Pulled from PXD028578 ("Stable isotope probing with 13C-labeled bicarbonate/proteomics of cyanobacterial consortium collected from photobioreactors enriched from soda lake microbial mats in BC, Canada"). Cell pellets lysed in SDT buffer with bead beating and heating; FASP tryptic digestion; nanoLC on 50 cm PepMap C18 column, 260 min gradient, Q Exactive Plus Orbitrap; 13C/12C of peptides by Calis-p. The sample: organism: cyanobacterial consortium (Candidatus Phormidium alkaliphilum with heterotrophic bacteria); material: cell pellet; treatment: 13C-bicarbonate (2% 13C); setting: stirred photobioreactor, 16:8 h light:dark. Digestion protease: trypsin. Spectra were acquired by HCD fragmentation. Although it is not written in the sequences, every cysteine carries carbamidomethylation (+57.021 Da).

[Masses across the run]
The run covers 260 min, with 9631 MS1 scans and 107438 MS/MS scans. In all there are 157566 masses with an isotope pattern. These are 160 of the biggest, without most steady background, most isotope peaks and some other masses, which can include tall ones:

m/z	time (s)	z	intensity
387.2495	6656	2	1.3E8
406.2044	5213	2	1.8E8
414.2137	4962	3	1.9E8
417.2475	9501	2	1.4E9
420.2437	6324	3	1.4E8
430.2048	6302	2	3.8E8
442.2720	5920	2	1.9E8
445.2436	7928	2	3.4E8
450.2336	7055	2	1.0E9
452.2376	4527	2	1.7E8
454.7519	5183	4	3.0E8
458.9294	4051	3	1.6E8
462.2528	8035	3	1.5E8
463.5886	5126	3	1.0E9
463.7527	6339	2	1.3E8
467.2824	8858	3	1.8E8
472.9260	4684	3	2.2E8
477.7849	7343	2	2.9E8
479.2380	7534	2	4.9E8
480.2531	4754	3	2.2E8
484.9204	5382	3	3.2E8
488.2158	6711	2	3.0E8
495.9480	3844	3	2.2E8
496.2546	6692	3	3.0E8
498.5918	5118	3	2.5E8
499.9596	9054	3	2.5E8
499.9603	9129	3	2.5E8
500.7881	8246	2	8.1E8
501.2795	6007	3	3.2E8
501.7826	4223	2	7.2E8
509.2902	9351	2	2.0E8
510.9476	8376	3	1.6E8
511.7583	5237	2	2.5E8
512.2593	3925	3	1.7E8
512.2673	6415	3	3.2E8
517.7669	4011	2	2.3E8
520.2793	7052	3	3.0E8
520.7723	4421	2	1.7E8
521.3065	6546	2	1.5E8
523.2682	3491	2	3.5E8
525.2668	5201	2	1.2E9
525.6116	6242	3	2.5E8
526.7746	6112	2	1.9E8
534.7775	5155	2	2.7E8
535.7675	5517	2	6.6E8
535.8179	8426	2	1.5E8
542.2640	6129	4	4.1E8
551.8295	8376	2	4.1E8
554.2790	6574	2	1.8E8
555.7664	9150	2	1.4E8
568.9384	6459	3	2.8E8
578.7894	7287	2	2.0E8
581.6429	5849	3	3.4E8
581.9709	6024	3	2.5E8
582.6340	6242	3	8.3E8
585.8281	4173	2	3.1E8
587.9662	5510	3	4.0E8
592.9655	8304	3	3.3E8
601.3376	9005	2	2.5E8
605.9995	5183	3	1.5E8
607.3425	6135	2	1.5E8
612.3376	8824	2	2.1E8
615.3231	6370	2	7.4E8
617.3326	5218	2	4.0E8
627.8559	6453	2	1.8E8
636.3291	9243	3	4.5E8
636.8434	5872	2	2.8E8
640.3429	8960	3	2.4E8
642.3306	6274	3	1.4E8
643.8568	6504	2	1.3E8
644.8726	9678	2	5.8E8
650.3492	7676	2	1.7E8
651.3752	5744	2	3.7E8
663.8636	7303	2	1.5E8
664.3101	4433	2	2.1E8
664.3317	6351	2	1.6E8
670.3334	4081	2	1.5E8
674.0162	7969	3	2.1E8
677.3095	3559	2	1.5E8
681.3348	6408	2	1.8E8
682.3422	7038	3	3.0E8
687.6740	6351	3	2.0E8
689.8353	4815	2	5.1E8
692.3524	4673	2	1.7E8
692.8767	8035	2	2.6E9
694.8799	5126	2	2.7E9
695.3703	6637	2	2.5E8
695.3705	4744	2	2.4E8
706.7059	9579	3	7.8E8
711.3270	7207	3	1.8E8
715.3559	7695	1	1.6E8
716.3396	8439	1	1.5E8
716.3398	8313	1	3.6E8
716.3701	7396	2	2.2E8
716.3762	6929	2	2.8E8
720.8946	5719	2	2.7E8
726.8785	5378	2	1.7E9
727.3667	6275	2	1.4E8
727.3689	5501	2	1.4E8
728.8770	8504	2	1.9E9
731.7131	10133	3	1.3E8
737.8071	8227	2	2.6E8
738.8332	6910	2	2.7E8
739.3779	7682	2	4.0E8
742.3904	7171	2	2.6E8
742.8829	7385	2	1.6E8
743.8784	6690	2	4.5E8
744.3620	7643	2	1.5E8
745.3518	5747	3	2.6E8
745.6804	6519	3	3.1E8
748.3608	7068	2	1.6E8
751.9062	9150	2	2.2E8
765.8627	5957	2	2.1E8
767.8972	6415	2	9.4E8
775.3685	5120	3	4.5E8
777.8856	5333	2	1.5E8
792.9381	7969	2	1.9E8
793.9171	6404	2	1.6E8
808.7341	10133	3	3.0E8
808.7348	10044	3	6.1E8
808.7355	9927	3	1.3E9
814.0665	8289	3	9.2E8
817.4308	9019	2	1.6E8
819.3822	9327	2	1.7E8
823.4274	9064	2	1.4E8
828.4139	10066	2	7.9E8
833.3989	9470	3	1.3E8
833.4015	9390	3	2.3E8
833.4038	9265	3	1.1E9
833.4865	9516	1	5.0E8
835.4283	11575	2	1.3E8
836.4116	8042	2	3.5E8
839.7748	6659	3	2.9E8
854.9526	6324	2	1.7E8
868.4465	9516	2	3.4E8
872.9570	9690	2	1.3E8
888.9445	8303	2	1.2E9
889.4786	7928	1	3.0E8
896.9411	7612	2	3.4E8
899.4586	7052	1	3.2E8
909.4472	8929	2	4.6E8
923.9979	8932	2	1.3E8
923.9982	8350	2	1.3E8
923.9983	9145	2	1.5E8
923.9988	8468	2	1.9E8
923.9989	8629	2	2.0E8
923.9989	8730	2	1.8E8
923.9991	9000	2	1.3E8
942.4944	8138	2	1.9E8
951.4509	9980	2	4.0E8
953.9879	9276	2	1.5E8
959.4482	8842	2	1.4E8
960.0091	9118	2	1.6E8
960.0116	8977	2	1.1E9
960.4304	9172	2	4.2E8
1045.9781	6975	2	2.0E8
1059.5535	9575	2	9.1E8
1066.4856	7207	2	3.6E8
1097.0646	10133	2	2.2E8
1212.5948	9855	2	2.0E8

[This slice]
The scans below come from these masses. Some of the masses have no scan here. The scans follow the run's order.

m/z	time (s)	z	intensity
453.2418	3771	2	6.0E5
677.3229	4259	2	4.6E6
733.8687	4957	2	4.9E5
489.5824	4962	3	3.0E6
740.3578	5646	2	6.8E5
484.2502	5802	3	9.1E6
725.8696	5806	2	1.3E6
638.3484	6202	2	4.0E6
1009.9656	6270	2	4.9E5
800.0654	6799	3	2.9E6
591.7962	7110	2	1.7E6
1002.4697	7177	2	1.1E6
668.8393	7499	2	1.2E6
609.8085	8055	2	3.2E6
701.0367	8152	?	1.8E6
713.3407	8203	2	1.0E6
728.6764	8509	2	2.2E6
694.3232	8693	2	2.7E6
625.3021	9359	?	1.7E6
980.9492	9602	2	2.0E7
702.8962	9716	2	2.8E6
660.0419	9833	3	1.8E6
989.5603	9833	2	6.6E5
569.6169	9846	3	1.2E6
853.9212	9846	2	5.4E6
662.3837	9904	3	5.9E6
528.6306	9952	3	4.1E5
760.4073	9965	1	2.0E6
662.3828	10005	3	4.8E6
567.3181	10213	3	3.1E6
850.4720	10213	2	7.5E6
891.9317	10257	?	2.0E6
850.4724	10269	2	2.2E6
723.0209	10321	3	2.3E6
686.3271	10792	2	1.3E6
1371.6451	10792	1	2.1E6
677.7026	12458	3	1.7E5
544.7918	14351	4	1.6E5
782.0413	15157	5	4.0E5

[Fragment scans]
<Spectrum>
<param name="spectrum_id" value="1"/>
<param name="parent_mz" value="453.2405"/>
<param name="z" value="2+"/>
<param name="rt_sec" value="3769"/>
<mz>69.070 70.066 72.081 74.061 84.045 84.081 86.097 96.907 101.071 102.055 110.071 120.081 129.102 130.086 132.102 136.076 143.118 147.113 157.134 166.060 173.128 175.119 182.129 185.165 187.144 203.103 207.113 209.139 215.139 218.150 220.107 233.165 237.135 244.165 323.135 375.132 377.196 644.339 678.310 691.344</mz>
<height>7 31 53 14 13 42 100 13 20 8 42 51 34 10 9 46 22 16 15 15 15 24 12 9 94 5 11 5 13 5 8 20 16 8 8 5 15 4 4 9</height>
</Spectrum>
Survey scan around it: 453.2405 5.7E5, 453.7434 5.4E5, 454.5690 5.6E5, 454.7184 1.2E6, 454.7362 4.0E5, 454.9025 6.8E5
Annotated peaks:
72.08 imm(V)
74.06 a(1)
84.08 imm(K-NH3)
86.10 imm(L/I)
129.10 y(1)-H2O
130.09 y(1)-NH3
147.11 y(1)
187.14 a(2)
215.14 b(2)
218.15 y(2)
375.13 internal VCD
691.34 y(6)
ID: TIVCDVAK 90%

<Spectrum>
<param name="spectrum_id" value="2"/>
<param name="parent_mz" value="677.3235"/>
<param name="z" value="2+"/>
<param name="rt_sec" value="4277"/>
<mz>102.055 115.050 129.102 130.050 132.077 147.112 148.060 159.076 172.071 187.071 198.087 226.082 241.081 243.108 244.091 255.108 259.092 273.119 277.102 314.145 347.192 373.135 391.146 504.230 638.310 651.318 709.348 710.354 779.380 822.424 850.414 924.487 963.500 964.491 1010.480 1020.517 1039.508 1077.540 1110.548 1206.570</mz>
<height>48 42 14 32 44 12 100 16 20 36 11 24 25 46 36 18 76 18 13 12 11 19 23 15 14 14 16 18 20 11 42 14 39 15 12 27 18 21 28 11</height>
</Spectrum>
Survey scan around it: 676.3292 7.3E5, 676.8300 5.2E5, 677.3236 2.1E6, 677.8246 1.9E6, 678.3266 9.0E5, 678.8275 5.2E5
Annotated peaks:
102.06 imm(E)
115.05 internal GG
130.05 y(1)-H2O
148.06 y(1)
159.08 internal GE-CO
187.07 internal GE
226.08 internal GGE-H2O
244.09 internal GGE
259.09 y(2)-H2O
277.10 y(2)
373.14 y(4)-H2O
391.15 y(4)
504.23 y(5)
651.32 b(7)
779.38 b(9)
822.42 a(10)
850.41 b(10)
963.50 b(11)
1020.52 b(12)
1077.54 b(13)
1206.57 b(14)
ID: ANTAGVHGAALGGEE 98%

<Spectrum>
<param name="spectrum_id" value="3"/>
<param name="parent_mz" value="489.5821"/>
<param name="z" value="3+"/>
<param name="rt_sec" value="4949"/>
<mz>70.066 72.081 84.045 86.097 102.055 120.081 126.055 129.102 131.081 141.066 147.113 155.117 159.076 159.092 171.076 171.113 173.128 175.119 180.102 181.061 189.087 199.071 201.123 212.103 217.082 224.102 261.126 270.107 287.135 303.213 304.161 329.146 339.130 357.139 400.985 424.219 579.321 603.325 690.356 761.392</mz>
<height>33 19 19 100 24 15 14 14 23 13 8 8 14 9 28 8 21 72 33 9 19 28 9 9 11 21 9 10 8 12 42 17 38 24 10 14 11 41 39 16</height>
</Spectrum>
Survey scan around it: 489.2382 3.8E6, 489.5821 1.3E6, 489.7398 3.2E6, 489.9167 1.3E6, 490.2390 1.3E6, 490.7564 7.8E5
Annotated peaks:
70.07 imm(P)
72.08 imm(V)
84.05 imm(E-H2O)
86.10 imm(L/I)
102.06 imm(E)
120.08 imm(F)
175.12 y(1)
261.13 b(2)
303.21 y(2)
579.32 y(4)
ID: IM[+15.9949]NPTTDVFEKR 90%

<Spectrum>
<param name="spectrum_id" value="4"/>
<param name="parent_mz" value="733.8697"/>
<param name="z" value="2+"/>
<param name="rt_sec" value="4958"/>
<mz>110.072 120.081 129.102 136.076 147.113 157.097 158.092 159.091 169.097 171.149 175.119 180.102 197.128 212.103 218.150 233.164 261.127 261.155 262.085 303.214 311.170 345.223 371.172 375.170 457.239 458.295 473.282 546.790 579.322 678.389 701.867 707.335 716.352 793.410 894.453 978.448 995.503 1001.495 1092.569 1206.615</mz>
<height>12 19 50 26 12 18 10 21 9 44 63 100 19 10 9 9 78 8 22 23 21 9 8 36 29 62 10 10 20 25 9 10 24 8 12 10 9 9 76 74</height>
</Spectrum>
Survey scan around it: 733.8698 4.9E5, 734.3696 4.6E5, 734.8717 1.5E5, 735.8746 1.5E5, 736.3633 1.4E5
The same neutral mass as scan 3, in a different charge state and at about the same time. Shared peaks include that scan's b(2), y(1), y(2) and y(4).
Annotated peaks:
120.08 imm(F)
158.09 y(1)-NH3
175.12 y(1)
197.13 b(2)-CH4SO
212.10 internal NP
261.13 b(2)
262.09 internal M[+15.9949]N
303.21 y(2)
311.17 b(3)-CH4SO
375.17 b(3)
546.79 y(9)^2+
579.32 y(4)
678.39 y(5)
701.87 precursor-CH4SO^2+
793.41 y(6)
894.45 y(7)
995.50 y(8)
1092.57 y(9)
1206.62 y(10)
ID: IM[+15.9949]NPTTDVFEKR 99%

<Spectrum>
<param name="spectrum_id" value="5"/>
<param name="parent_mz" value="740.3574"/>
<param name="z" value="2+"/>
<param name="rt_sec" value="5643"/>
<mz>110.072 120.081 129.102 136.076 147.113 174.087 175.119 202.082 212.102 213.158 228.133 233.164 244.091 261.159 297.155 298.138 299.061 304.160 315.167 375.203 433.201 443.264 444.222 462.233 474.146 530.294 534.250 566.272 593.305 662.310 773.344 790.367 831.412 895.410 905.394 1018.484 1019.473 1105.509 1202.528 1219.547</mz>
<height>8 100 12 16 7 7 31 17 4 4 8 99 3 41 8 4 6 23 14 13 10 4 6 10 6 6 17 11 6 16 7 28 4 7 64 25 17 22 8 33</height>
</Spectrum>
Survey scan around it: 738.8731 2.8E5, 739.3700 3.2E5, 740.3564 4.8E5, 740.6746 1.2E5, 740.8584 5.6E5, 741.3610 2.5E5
Annotated peaks:
120.08 imm(F)
174.09 internal NS-CO
175.12 y(1)
202.08 internal NS
228.13 internal LN
233.16 a(2)
244.09 internal DQ
261.16 b(2)
297.16 internal LNS-H2O
304.16 y(2)
315.17 internal LNS
375.20 b(3)
433.20 y(3)
444.22 b(4)-H2O
462.23 b(4)
534.25 y(4)
662.31 y(5)
773.34 y(6)-NH3
790.37 y(6)
905.39 y(7)
1018.48 y(8)
1105.51 y(9)
1202.53 y(10)-NH3
1219.55 y(10)
ID: FLNSLDQQTEER 99%

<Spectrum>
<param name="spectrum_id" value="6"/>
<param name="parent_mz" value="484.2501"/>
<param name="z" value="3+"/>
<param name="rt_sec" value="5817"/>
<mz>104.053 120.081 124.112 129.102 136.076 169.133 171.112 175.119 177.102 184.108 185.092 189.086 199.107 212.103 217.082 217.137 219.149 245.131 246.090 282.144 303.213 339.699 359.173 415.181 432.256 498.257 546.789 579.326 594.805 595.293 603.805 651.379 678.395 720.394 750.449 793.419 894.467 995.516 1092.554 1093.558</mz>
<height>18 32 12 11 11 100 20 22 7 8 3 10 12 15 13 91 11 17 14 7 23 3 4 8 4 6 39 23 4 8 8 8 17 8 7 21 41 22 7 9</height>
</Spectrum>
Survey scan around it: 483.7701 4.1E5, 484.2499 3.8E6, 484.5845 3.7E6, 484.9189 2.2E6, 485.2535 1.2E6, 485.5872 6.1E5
Relative to scan 3, the neutral mass is about 16.00 Da lighter. The peaks in common include that scan's y(1), y(2) and y(4). Shifted by that mass: that scan's b(2) to 245.13.
Annotated peaks:
104.05 imm(M)
120.08 imm(F)
171.11 internal PT-CO
175.12 y(1)
184.11 internal NP-CO
189.09 internal TD-CO
199.11 internal PT
212.10 internal NP
217.08 internal TD
217.14 a(2)
245.13 b(2)
246.09 internal MN
303.21 y(2)
339.70 y(5)^2+
359.17 b(3)
415.18 internal PTTD
432.26 y(3)
498.26 y(8)^2+
546.79 y(9)^2+
579.33 y(4)
594.81 y(10)-H2O^2+
595.29 y(10)-NH3^2+
603.81 y(10)^2+
678.40 y(5)
793.42 y(6)
894.47 y(7)
995.52 y(8)
1092.55 y(9)
1093.56 y(9) isotope
ID: IMNPTTDVFEKR 99%

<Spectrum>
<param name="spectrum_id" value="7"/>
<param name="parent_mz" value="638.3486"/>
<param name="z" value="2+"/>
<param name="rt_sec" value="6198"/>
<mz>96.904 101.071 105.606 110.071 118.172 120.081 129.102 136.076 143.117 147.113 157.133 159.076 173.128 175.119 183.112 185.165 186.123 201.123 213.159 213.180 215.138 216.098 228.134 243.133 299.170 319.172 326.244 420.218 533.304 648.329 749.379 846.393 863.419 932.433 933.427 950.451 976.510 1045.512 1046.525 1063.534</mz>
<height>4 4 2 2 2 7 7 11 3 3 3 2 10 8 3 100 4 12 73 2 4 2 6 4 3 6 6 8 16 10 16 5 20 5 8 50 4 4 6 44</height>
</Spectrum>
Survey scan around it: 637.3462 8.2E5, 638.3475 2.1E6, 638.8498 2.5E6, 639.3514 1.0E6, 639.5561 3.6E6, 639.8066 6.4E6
Annotated peaks:
159.08 internal TG
173.13 internal IS-CO
175.12 y(1)
183.11 internal IS-H2O
185.17 a(2)
201.12 internal IS
213.16 b(2)
215.14 internal LT
216.10 internal NT
319.17 y(3)
326.24 b(3)
420.22 y(4)
533.30 y(5)
648.33 y(6)
749.38 y(7)
846.39 y(8)-NH3
863.42 y(8)
932.43 y(9)-H2O
933.43 y(9)-NH3
950.45 y(9)
1063.53 y(10)
ID: LVISNTDLTGSR 99%

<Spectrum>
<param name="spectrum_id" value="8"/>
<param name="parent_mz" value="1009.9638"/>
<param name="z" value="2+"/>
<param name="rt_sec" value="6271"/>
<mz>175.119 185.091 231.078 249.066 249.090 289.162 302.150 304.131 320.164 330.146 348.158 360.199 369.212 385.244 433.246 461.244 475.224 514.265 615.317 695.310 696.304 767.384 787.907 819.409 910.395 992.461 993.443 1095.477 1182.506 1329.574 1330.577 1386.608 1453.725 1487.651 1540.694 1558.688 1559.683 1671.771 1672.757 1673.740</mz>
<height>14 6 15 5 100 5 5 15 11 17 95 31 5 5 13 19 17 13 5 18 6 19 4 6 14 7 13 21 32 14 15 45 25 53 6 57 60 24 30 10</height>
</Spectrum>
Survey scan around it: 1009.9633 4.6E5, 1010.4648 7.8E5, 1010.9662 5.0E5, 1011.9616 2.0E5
Annotated peaks:
175.12 y(1)
185.09 b(2)-CH4SO
231.08 b(2)-H2O
249.09 b(2)
289.16 y(2)
320.16 a(3)
330.15 b(3)-H2O
348.16 b(3)
360.20 y(3)
385.24 internal TVIA
433.25 a(4)
461.24 b(4)
475.22 y(4)
514.27 b(5)-H2O
615.32 b(6)-H2O
695.31 y(6)
819.41 b(8)-H2O
910.40 y(8)
1095.48 y(10)
1182.51 y(11)
1329.57 y(12)
1330.58 y(12) isotope
1386.61 y(13)
1487.65 y(14)
1558.69 y(15)
1559.68 y(15) isotope
1671.77 y(16)
ID: M[+15.9949]TVIATGFSGQSQGYDANR 99%

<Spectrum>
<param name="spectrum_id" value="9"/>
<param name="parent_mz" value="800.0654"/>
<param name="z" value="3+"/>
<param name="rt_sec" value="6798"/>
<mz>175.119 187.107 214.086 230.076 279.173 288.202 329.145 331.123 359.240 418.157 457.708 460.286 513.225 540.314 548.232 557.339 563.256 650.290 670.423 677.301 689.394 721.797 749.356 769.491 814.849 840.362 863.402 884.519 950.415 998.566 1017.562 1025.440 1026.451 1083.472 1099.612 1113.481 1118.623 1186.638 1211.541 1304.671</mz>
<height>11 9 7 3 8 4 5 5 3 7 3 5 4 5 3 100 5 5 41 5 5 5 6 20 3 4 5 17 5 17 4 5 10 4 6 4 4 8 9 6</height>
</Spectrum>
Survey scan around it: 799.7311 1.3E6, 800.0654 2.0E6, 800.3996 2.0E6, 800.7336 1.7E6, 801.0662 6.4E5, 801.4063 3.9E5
Annotated peaks:
175.12 y(1)
187.11 b(2)
230.08 internal ND
279.17 y(5)^2+
288.20 y(2)
329.15 internal NDV
331.12 internal TND
359.24 y(3)
418.16 internal STND
460.29 y(4)
513.23 b(5)
540.31 y(5)-NH3
557.34 y(5)
563.26 internal PNDHV
650.29 b(6)
670.42 y(6)
677.30 internal PNDHVN
749.36 b(7)
769.49 y(7)
814.85 b(15)^2+
863.40 b(8)
884.52 y(8)
998.57 y(9)
1099.61 y(10)
1186.64 y(11)
1211.54 b(11)
ID: VSPNDHVNYGQSTNDVIPTAIR with an M+1 precursor 99%

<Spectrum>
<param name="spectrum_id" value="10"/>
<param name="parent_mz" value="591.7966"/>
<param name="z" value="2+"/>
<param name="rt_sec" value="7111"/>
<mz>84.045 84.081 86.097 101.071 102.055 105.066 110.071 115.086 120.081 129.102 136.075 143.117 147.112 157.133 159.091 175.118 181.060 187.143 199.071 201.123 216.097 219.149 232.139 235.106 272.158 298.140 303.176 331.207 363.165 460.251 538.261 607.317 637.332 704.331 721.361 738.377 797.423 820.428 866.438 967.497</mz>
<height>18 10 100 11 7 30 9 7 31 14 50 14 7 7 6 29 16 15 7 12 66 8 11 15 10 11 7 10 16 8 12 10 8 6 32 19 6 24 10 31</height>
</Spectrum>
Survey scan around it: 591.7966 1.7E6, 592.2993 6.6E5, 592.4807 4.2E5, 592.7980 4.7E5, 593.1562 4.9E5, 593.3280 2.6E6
Annotated peaks:
84.05 imm(E-H2O)
101.07 imm(Q)
102.06 imm(E)
120.08 imm(F)
175.12 y(1)
199.07 b(2)-NH3
216.10 b(2)
232.14 y(2)
331.21 y(3)
363.17 b(3)
460.25 y(4)
607.32 y(5)
704.33 y(6)-NH3
721.36 y(6)
820.43 y(7)
967.50 y(8)
ID: SQFVNFEVGR 99%

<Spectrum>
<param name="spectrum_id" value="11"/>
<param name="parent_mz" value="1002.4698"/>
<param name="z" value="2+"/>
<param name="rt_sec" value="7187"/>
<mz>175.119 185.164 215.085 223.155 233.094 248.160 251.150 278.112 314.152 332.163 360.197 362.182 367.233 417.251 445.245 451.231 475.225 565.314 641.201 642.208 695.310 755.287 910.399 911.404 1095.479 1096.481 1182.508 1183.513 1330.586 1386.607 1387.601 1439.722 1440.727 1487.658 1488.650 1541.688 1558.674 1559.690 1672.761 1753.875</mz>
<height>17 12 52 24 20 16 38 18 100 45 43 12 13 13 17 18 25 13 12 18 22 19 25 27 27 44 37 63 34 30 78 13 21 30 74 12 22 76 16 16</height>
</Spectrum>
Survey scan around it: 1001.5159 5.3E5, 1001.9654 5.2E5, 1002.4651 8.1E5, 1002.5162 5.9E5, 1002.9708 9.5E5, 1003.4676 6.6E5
Annotated peaks:
175.12 y(1)
215.09 b(2)-H2O
233.09 b(2)
314.15 b(3)-H2O
332.16 b(3)
360.20 y(3)
417.25 a(4)
445.25 b(4)
475.23 y(4)
695.31 y(6)
910.40 y(8)
911.40 y(8) isotope
1095.48 y(10)
1096.48 y(10) isotope
1182.51 y(11)
1183.51 y(11) isotope
1386.61 y(13)
1387.60 y(13) isotope
1487.66 y(14)
1488.65 y(14) isotope
1558.67 y(15)
1559.69 y(15) isotope
ID: MTVIATGFSGQSQGYDANR with an M+1 precursor 98%

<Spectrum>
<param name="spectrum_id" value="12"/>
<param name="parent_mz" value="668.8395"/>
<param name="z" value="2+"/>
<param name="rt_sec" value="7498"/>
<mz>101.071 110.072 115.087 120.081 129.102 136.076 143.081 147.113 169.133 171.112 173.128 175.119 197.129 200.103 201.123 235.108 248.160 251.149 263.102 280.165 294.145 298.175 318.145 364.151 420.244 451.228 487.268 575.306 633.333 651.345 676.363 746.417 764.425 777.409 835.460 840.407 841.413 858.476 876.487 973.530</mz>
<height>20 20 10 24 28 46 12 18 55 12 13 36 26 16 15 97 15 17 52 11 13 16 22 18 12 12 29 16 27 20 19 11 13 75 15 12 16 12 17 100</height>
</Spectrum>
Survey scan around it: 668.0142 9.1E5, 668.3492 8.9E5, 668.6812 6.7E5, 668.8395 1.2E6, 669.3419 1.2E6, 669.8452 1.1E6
Annotated peaks:
120.08 imm(F)
169.13 internal PV-CO
173.13 internal VT-CO
175.12 y(1)
197.13 internal PV
201.12 internal VT
235.11 a(2)
263.10 b(2)
280.17 internal TPV-H2O
298.18 internal TPV
364.15 b(3)
487.27 y(9)^2+
676.36 y(6)
777.41 y(7)
973.53 y(9)
ID: DFTPVTTSVVDR 99%
Another precursor seems to contribute: HLEAISLAAENSDYATATK, charge 3, m/z 669.00; its peaks: y(1) 147.11, y(2) 248.16, b(2) 251.15, y(4) 420.24, b(4) 451.23, b(6) 651.35, b(7) 764.43, b(8) 835.46

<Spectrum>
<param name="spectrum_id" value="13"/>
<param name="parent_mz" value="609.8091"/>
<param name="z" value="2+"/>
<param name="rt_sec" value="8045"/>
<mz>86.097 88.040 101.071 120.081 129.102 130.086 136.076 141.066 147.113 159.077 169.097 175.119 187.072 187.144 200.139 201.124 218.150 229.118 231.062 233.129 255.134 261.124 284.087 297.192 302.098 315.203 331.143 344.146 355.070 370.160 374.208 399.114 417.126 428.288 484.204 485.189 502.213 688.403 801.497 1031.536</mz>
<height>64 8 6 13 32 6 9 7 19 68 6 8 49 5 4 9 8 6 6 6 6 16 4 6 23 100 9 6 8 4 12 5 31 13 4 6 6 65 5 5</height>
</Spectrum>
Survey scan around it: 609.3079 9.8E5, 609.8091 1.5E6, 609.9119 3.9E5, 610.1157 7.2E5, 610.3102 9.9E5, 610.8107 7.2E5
Annotated peaks:
86.10 imm(L/I)
88.04 a(1)
129.10 y(1)-H2O
130.09 y(1)-NH3
136.08 imm(Y)
147.11 y(1)
159.08 a(2)
169.10 internal PA
187.07 b(2)
200.14 y(2)-H2O
201.12 y(2)-NH3
218.15 y(2)
229.12 internal DL
231.06 internal DD
233.13 internal PY-CO
261.12 internal PY
284.09 b(3)-H2O
297.19 y(3)-H2O
302.10 b(3)
315.20 y(3)
344.15 internal DDL
374.21 internal LPY
399.11 b(4)-H2O
417.13 b(4)
428.29 y(4)
688.40 y(6)
1031.54 y(9)
ID: DADDLPYLPAK with an M+1 precursor 99%

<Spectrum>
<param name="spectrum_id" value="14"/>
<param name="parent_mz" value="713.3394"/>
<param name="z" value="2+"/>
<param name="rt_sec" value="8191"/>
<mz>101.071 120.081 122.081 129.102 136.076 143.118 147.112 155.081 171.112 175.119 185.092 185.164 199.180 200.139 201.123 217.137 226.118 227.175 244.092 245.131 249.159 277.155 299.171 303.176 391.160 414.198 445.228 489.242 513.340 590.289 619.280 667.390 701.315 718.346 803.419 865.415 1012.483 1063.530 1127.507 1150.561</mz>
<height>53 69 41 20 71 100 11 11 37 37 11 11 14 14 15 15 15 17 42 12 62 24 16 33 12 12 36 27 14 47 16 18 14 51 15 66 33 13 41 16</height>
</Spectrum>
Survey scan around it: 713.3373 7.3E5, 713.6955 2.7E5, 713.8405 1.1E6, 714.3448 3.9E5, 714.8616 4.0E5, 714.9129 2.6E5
Annotated peaks:
101.07 imm(Q)
120.08 imm(F)
143.12 a(2)
171.11 b(2)
175.12 y(1)
244.09 internal QD
299.17 b(3)
303.18 y(2)
391.16 internal QDF
414.20 b(4)
489.24 y(4)
590.29 y(5)
619.28 y(10)-H2O^2+
701.32 y(6)-NH3
718.35 y(6)
865.42 y(7)
1012.48 y(8)
1127.51 y(9)
ID: GIQDFFQTGEQR 99%

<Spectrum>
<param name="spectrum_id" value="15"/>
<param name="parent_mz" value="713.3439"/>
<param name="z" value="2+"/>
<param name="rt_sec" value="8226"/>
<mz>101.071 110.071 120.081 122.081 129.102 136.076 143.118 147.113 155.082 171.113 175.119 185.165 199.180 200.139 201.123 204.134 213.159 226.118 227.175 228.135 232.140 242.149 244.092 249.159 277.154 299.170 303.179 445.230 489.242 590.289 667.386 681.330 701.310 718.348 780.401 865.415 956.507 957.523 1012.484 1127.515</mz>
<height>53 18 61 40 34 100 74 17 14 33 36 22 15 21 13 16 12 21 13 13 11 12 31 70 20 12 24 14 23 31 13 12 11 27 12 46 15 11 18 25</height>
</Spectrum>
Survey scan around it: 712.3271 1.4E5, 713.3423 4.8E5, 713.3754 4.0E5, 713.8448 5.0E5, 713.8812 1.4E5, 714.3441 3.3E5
Same precursor as scan 14. The peaks in common include scan 14's y(1), y(2), y(4), y(5), y(6), y(7), y(8) and y(9).
Annotated peaks:
101.07 imm(Q)
120.08 imm(F)
143.12 a(2)
171.11 b(2)
175.12 y(1)
299.17 b(3)
303.18 y(2)
489.24 y(4)
590.29 y(5)
718.35 y(6)
865.42 y(7)
1012.48 y(8)
1127.52 y(9)
ID: GIQDFFQTGEQR 99%

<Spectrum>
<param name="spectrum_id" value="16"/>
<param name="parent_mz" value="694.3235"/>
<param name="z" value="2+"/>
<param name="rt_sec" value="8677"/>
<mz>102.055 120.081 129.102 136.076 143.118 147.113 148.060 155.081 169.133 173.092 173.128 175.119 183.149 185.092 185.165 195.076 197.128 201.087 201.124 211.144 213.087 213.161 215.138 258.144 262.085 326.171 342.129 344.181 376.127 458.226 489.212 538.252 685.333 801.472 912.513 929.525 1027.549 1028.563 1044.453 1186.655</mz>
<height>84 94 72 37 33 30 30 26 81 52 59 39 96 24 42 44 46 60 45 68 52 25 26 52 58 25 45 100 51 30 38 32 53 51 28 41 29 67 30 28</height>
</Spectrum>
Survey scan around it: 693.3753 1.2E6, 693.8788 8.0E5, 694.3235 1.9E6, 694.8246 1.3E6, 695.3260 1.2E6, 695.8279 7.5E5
Annotated peaks:
102.06 a(1)
213.09 b(2)-H2O
326.17 y(3)-H2O
342.13 b(3)-H2O
344.18 y(3)
376.13 internal NM[+15.9949]N
458.23 y(4)
489.21 internal LNM[+15.9949]N
538.25 b(5)-H2O
685.33 internal PVLNM[+15.9949]N
1044.45 b(9)
ID: ETEPVLNM[+15.9949]NPLD 60%

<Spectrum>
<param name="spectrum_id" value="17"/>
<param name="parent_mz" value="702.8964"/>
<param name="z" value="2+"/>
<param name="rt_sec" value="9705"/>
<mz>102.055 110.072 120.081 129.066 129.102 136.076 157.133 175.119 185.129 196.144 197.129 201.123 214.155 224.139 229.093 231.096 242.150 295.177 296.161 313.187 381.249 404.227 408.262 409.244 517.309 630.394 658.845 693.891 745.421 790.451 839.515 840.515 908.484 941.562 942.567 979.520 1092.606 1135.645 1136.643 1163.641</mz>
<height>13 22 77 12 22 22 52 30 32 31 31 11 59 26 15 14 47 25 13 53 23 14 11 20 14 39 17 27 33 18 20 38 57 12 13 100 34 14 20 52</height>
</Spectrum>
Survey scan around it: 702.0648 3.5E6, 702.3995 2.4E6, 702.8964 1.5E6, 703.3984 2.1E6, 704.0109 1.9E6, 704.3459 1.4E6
Annotated peaks:
136.08 imm(Y)
157.13 internal LA-CO
175.12 y(1)
185.13 internal LA
214.16 a(2)
224.14 b(2)-H2O
242.15 b(2)
295.18 b(3)-H2O
296.16 b(3)-NH3
313.19 b(3)
404.23 y(3)
408.26 b(4)-H2O
409.24 b(4)-NH3
517.31 y(4)
630.39 y(5)
693.89 precursor-H2O^2+
745.42 y(6)
908.48 y(7)
979.52 y(8)
1092.61 y(9)
1163.64 y(10)
ID: QLAIAYDILQTR 99%

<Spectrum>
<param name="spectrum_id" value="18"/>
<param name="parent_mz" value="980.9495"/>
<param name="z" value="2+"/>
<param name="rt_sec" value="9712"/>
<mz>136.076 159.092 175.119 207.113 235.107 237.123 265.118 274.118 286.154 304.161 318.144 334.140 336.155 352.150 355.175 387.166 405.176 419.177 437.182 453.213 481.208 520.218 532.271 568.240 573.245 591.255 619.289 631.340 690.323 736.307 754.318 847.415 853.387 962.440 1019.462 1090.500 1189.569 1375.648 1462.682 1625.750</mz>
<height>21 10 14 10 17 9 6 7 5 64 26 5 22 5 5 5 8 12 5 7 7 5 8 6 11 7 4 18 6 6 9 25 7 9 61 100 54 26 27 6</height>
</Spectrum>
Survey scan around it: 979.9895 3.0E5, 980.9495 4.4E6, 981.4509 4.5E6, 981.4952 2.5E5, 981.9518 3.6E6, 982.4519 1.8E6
Annotated peaks:
136.08 imm(Y)
159.09 imm(W)
175.12 y(1)
207.11 a(2)
235.11 b(2)
237.12 internal TY-CO
265.12 internal TY
274.12 internal SW
286.15 y(2)-H2O
304.16 y(2)
318.14 b(3)-H2O
334.14 internal TYS-H2O
336.16 b(3)
352.15 internal TYS
437.18 internal YSW
481.21 b(4)-H2O
532.27 y(4)
568.24 b(5)-H2O
631.34 y(5)
754.32 b(6)-H2O
847.42 y(7)
853.39 b(7)-H2O
962.44 y(8)
1019.46 y(9)
1090.50 y(10)
1189.57 y(11)
1375.65 y(12)
1462.68 y(13)
1625.75 y(14)
ID: YATYSWVAGDTDVLDER 99%

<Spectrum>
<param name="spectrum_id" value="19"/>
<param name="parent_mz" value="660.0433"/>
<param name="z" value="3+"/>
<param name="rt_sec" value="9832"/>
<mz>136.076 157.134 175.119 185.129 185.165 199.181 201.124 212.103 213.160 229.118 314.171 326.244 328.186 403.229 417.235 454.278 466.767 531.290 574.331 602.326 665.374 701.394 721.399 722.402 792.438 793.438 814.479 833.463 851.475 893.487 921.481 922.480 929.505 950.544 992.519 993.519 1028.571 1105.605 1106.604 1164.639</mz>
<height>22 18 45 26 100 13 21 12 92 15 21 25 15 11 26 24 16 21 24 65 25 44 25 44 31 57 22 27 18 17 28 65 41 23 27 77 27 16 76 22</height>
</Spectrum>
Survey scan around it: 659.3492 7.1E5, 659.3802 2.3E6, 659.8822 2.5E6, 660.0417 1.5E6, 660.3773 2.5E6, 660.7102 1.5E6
Annotated peaks:
175.12 y(1)
314.17 internal VVD
328.19 internal VDL
403.23 y(3)
417.24 b(8)-H2O^2+
454.28 b(4)
466.77 b(9)-H2O^2+
531.29 y(4)
602.33 y(5)
665.37 b(6)
701.39 y(6)
814.48 y(7)
833.46 b(8)-H2O
851.48 b(8)
929.51 y(8)
950.54 b(9)
1028.57 y(9)
1164.64 b(11)
ID: RVPTPNVSVVDLVAQVER 99%

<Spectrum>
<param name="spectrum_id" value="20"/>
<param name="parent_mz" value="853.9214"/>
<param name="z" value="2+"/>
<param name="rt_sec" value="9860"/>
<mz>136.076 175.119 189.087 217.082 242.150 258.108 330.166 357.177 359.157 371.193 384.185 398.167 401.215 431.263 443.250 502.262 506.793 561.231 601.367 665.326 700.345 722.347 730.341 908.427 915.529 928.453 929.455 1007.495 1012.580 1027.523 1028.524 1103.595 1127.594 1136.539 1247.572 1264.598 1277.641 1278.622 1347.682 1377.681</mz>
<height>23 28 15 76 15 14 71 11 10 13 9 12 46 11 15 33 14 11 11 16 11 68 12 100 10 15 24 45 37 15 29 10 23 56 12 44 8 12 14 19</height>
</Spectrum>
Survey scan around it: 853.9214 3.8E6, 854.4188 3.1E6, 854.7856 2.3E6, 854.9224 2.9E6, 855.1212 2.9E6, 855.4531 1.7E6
Annotated peaks:
136.08 imm(Y)
175.12 y(1)
189.09 a(2)
217.08 b(2)
242.15 internal LQ
258.11 internal QE
330.17 b(3)
357.18 internal QEV
371.19 internal LQE
384.19 y(3)-NH3
401.22 y(3)
443.25 b(4)
502.26 y(4)
665.33 y(5)
700.35 b(6)
722.35 y(6)
908.43 y(7)
1007.50 y(8)
1136.54 y(9)
1247.57 y(10)-NH3
1264.60 y(10)
1377.68 y(11)
ID: SEILQEVWGYTPER 99%

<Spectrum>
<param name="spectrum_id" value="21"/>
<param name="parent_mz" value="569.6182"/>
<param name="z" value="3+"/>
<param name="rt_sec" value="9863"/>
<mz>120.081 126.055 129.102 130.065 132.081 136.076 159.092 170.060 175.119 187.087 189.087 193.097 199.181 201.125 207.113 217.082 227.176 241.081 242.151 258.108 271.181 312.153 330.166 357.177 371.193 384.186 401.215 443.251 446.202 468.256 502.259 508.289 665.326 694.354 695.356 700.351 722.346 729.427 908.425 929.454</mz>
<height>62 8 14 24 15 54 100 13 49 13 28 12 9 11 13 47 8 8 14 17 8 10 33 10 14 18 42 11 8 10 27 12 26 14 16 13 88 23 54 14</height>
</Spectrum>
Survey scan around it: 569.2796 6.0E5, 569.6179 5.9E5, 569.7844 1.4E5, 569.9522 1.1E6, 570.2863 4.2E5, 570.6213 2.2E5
Same neutral mass as scan 20, in a different charge state and at about the same time. Recurring here: that scan's b(4), b(6), y(1), y(3), y(4), y(5), y(6) and y(7).
Annotated peaks:
136.08 imm(Y)
159.09 imm(W)
175.12 y(1)
189.09 a(2)
199.18 internal IL-CO
217.08 b(2)
227.18 internal IL
242.15 internal LQ
258.11 internal QE
312.15 b(3)-H2O
330.17 b(3)
357.18 internal QEV
371.19 internal LQE
384.19 y(3)-NH3
401.22 y(3)
443.25 b(4)
446.20 y(7)-NH3^2+
502.26 y(4)
665.33 y(5)
700.35 b(6)
722.35 y(6)
908.43 y(7)
ID: SEILQEVWGYTPER 99%

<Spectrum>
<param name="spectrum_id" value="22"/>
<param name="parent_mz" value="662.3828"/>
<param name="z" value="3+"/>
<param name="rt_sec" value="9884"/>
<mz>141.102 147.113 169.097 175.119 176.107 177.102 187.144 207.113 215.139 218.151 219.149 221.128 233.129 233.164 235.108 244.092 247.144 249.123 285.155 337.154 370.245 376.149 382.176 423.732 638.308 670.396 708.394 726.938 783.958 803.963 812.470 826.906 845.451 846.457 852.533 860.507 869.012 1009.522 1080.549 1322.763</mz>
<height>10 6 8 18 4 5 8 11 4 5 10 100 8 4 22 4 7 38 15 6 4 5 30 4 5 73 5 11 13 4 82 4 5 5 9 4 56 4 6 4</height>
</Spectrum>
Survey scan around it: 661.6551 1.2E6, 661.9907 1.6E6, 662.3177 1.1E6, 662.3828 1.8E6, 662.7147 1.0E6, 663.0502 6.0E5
Annotated peaks:
141.10 internal PA-CO
169.10 internal PA
175.12 y(1)
207.11 internal AY-CO
221.13 a(2)
235.11 internal AY
249.12 b(2)
285.16 internal IGN
670.40 y(12)^2+
726.94 y(13)^2+
783.96 y(14)^2+
803.96 y(15)-NH3^2+
812.47 y(15)^2+
852.53 y(8)
860.51 y(16)-NH3^2+
869.01 y(16)^2+
1322.76 y(12)-NH3
ID: TFIGNLPAYRPGLSPLLR 90%

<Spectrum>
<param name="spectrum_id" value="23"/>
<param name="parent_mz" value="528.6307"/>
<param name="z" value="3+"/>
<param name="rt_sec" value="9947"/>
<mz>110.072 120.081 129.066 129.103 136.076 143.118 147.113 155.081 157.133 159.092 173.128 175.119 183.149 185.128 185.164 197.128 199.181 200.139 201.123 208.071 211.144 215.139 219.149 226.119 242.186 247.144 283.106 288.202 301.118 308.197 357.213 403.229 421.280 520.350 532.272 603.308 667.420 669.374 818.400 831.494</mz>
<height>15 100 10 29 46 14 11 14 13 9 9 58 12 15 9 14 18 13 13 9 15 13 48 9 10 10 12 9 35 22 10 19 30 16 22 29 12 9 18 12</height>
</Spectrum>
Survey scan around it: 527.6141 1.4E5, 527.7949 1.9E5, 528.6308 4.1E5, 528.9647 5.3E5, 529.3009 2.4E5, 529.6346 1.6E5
Annotated peaks:
120.08 imm(F)
175.12 y(1)
219.15 a(2)
247.14 b(2)
308.20 internal PPL
403.23 y(3)
421.28 internal PPLI
520.35 internal PPLIV
603.31 y(5)
667.42 b(6)
669.37 y(12)^2+
818.40 y(7)
ID: FVPPLIVSQGE[+14.0157]IDR 30%

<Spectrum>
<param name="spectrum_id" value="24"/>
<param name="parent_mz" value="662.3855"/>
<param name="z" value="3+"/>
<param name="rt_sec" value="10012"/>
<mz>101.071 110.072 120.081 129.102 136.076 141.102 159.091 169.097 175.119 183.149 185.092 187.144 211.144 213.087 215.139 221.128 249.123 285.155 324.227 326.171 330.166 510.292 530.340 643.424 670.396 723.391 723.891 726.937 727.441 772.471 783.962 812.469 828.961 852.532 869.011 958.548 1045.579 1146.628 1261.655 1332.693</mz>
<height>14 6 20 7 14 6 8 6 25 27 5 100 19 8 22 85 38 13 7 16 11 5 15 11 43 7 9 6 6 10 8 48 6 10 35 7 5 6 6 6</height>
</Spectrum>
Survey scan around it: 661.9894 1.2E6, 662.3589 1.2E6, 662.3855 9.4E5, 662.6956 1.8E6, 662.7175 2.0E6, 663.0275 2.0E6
Same precursor as scan 22, but 2 min later. Recurring here: that scan's b(2), y(1), y(8), y(12)^2+, y(13)^2+, y(14)^2+, y(15)^2+ and y(16)^2+.
Annotated peaks:
120.08 imm(F)
136.08 imm(Y)
141.10 internal PA-CO
169.10 internal PA
175.12 y(1)
183.15 internal LP-CO
185.09 internal SP
211.14 internal LP
221.13 a(2)
249.12 b(2)
285.16 internal IGN
324.23 internal PLL
670.40 y(12)^2+
726.94 y(13)^2+
727.44 y(13)^2+ isotope
783.96 y(14)^2+
812.47 y(15)^2+
852.53 y(8)
869.01 y(16)^2+
ID: TFIGNLPAYRPGLSPLLR 90%

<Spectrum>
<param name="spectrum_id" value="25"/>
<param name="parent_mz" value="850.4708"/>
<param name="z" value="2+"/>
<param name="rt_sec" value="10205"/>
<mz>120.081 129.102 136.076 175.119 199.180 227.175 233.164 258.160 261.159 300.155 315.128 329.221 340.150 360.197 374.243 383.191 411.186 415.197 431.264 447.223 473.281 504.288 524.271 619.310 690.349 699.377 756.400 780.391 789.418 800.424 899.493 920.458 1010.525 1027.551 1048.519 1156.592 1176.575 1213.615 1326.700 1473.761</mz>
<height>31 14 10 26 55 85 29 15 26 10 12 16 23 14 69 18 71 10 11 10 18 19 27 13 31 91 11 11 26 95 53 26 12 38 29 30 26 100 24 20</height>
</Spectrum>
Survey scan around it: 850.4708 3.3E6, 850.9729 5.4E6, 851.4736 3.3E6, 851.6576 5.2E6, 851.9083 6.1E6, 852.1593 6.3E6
Annotated peaks:
120.08 imm(F)
175.12 y(1)
199.18 a(2)
227.18 b(2)
233.16 internal IF-CO
261.16 internal IF
300.16 internal LGE
315.13 internal GEQ
360.20 y(3)
374.24 b(3)
431.26 internal IFLG
447.22 internal FLGE
473.28 y(4)
699.38 y(6)
800.42 y(7)
899.49 y(8)
1010.53 y(9)-NH3
1027.55 y(9)
1156.59 y(10)
1213.62 y(11)
1326.70 y(12)
1473.76 y(13)
ID: IIFLGEQVTPELANR 99%

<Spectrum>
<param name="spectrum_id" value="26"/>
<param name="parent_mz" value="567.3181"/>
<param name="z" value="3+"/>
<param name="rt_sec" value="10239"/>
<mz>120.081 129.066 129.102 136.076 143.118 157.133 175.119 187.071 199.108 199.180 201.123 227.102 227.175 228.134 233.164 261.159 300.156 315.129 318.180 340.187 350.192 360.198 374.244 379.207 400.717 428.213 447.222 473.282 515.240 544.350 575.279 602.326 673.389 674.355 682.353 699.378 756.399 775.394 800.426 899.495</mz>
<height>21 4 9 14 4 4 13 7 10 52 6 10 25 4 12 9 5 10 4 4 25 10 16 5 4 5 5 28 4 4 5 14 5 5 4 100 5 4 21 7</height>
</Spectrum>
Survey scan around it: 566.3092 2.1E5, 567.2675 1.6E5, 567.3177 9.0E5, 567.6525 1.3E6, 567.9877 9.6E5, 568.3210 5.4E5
Same neutral mass as scan 25, in a different charge state. Recurring here: that scan's b(2), b(3), y(1), y(3), y(4), y(6), y(7) and y(8).
Annotated peaks:
120.08 imm(F)
175.12 y(1)
187.07 internal GE
199.11 internal TP
199.18 a(2)
201.12 internal VT
227.10 internal PE
227.18 b(2)
228.13 internal QV
233.16 internal IF-CO
261.16 internal IF
300.16 internal LGE
315.13 internal GEQ
318.18 internal FLG
340.19 internal PEL
350.19 y(6)^2+
360.20 y(3)
374.24 b(3)
400.72 y(7)^2+
428.21 internal LGEQ
447.22 internal FLGE
473.28 y(4)
544.35 b(5)
602.33 y(5)
673.39 b(6)
682.35 y(6)-NH3
699.38 y(6)
800.43 y(7)
899.50 y(8)
ID: IIFLGEQVTPELANR 99%

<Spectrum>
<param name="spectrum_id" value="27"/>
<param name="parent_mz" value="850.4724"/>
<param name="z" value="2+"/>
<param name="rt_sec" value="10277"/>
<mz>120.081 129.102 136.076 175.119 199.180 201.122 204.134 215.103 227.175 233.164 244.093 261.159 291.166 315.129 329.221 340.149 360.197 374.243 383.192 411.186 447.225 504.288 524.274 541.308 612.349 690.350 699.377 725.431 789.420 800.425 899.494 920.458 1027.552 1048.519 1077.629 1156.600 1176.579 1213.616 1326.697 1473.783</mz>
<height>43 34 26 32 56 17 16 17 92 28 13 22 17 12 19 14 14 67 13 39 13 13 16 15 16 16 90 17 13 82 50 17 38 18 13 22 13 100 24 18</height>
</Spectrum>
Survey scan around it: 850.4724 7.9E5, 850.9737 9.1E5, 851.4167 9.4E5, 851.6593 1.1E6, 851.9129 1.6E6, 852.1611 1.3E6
Same neutral mass as scan 26, at another charge. Shared peaks include that scan's b(2), b(3), y(1), y(3), y(6), y(7) and y(8).
Annotated peaks:
120.08 imm(F)
175.12 y(1)
199.18 a(2)
201.12 internal VT
227.18 b(2)
233.16 internal IF-CO
261.16 internal IF
315.13 internal GEQ
360.20 y(3)
374.24 b(3)
447.23 internal FLGE
699.38 y(6)
800.43 y(7)
899.49 y(8)
1027.55 y(9)
1156.60 y(10)
1213.62 y(11)
1326.70 y(12)
ID: IIFLGEQVTPELANR 99%

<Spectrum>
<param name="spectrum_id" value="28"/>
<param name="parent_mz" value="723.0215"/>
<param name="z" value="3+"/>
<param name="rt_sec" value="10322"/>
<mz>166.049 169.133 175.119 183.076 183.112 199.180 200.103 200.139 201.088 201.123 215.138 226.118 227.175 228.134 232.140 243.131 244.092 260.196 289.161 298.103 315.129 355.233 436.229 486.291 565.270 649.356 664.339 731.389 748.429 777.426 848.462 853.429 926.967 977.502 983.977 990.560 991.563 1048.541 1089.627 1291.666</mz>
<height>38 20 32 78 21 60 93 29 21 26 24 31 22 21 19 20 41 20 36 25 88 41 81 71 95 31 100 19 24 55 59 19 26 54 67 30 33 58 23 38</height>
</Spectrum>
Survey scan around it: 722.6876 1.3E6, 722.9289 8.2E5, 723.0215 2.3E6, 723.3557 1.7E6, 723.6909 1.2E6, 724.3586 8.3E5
Annotated peaks:
175.12 y(1)
183.08 b(2)-NH3
200.10 b(2)
200.14 internal KA
201.09 internal EA
232.14 y(2)
244.09 internal QD
289.16 y(3)
298.10 b(3)-NH3
315.13 b(3)
436.23 y(4)
565.27 y(5)
664.34 y(6)
731.39 y(14)^2+
777.43 y(7)
848.46 y(8)
853.43 y(16)^2+
977.50 y(9)
1048.54 y(10)
1291.67 y(12)
ID: AQDFDEAVDKAEALVEFGGR 90%

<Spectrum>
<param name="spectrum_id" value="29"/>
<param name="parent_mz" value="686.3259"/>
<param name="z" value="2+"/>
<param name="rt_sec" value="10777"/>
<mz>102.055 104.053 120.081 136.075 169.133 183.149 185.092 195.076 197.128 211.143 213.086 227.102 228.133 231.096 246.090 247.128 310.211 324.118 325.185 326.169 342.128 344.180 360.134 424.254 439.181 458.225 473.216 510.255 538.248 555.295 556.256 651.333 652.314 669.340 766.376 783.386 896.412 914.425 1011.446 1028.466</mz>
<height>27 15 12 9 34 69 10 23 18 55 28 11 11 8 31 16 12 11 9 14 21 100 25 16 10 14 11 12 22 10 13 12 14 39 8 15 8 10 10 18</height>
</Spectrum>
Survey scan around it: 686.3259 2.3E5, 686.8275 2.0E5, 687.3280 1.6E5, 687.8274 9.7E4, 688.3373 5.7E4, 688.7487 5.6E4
Annotated peaks:
102.06 a(1)
104.05 imm(M)
169.13 internal PV-CO
183.15 internal PL-CO
197.13 internal PV
211.14 internal PL
213.09 b(2)-H2O
227.10 internal EP
228.13 internal LN
231.10 b(2)
246.09 internal NM
247.13 y(2)
310.21 internal PVL
325.19 internal NPL
326.17 y(3)-H2O
342.13 b(3)-H2O
344.18 y(3)
360.13 b(3)
424.25 internal PVLN
439.18 b(4)-H2O
458.23 y(4)
473.22 internal LNMN
538.25 b(5)-H2O
555.30 internal PVLNM
556.26 b(5)
651.33 b(6)-H2O
669.34 b(6)
783.39 b(7)
896.41 b(8)-H2O
914.43 b(8)
1011.45 b(9)-NH3
1028.47 b(9)
ID: ETEPVLNMNPLD 99%

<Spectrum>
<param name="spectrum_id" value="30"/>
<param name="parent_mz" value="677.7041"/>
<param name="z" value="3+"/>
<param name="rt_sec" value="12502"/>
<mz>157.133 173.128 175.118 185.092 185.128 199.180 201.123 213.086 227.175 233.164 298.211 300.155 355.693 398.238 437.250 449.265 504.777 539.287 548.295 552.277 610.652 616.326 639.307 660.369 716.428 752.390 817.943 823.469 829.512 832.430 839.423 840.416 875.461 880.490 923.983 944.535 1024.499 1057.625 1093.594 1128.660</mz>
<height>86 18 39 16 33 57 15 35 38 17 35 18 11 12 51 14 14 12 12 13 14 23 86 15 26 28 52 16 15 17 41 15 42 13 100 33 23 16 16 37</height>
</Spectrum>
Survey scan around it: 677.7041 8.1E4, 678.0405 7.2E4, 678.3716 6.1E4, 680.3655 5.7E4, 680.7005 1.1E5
Annotated peaks:
157.13 a(2)
173.13 internal SL-CO
175.12 y(1)
185.09 internal PD-CO
185.13 b(2)
199.18 internal LL-CO
201.12 internal SL
213.09 internal PD
227.18 internal LL
437.25 y(3)
552.28 y(4)
616.33 y(16)^3+
639.31 y(5)
752.39 y(6)
817.94 y(14)^2+
839.42 y(7)
875.46 y(15)^2+
923.98 y(16)^2+
1024.50 y(9)
ID: ALPDLDRLLGQSLSDYVR 90%

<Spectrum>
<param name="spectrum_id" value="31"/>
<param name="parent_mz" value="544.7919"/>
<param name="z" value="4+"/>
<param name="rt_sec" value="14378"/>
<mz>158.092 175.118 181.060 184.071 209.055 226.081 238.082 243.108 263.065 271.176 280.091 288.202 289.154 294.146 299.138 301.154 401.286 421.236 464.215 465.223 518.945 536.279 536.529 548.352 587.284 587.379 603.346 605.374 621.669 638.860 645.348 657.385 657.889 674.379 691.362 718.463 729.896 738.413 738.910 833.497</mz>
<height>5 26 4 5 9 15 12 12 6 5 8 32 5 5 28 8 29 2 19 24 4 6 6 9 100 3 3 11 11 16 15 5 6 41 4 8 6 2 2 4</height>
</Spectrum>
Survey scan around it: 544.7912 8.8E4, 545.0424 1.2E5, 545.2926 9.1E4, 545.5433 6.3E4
Annotated peaks: nothing assigned
ID: unknown

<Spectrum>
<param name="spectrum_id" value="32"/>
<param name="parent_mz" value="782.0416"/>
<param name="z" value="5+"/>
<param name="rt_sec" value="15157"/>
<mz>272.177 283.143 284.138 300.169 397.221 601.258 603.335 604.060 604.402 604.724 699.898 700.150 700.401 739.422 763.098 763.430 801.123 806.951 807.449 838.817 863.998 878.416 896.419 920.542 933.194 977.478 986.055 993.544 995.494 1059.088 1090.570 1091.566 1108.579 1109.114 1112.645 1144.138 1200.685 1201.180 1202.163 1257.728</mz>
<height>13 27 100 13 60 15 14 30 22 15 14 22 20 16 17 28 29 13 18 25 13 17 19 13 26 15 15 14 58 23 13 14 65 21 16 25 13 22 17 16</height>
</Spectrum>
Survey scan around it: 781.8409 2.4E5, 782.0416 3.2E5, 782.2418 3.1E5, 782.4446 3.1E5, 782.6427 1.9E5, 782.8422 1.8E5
Annotated peaks:
283.14 a(2)
397.22 internal LPW
739.42 y(19)^3+
763.10 y(20)^3+
763.43 y(20)^3+ isotope
806.95 y(14)^2+
807.45 y(14)^2+ isotope
878.42 b(7)-H2O
896.42 b(7)
977.48 b(8)-H2O
995.49 b(8)
1059.09 y(18)^2+
1090.57 b(9)-H2O
1091.57 b(9)-H2O isotope
1108.58 b(9)
1144.14 y(20)^2+
1200.69 y(21)^2+
1201.18 y(21)^2+ isotope
ID: FYSLHTFVLPWLIAVFMLLHFLM[+15.9949]IRKQGISGPL with an M+2 precursor 85%

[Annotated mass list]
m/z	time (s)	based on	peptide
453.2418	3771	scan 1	TIVCDVAK
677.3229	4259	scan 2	ANTAGVHGAALGGEE
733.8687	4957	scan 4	IM[+15.9949]NPTTDVFEKR
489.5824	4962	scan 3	IM[+15.9949]NPTTDVFEKR
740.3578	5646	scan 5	FLNSLDQQTEER
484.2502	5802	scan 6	IMNPTTDVFEKR
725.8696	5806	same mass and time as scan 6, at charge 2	IMNPTTDVFEKR
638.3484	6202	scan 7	LVISNTDLTGSR
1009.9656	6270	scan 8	M[+15.9949]TVIATGFSGQSQGYDANR
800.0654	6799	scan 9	VSPNDHVNYGQSTNDVIPTAIR with an M+1 precursor
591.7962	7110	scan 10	SQFVNFEVGR
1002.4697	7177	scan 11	MTVIATGFSGQSQGYDANR with an M+1 precursor
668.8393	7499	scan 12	DFTPVTTSVVDR
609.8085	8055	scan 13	DADDLPYLPAK with an M+1 precursor
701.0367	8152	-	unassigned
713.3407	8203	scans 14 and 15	GIQDFFQTGEQR
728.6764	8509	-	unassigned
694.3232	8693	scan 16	ETEPVLNM[+15.9949]NPLD (uncertain)
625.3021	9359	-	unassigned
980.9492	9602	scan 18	YATYSWVAGDTDVLDER
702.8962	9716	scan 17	QLAIAYDILQTR
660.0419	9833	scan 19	RVPTPNVSVVDLVAQVER
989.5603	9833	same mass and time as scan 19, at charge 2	RVPTPNVSVVDLVAQVER
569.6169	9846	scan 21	SEILQEVWGYTPER
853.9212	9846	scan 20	SEILQEVWGYTPER
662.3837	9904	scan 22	TFIGNLPAYRPGLSPLLR
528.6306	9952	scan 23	FVPPLIVSQGE[+14.0157]IDR (only a guess)
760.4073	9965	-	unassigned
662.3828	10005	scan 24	TFIGNLPAYRPGLSPLLR
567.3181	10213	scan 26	IIFLGEQVTPELANR
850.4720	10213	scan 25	IIFLGEQVTPELANR
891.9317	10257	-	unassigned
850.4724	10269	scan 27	IIFLGEQVTPELANR
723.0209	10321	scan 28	AQDFDEAVDKAEALVEFGGR
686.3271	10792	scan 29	ETEPVLNMNPLD
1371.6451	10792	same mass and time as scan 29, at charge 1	ETEPVLNMNPLD
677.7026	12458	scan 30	ALPDLDRLLGQSLSDYVR
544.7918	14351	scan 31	unassigned
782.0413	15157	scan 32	FYSLHTFVLPWLIAVFMLLHFLM[+15.9949]IRKQGISGPL with an M+2 precursor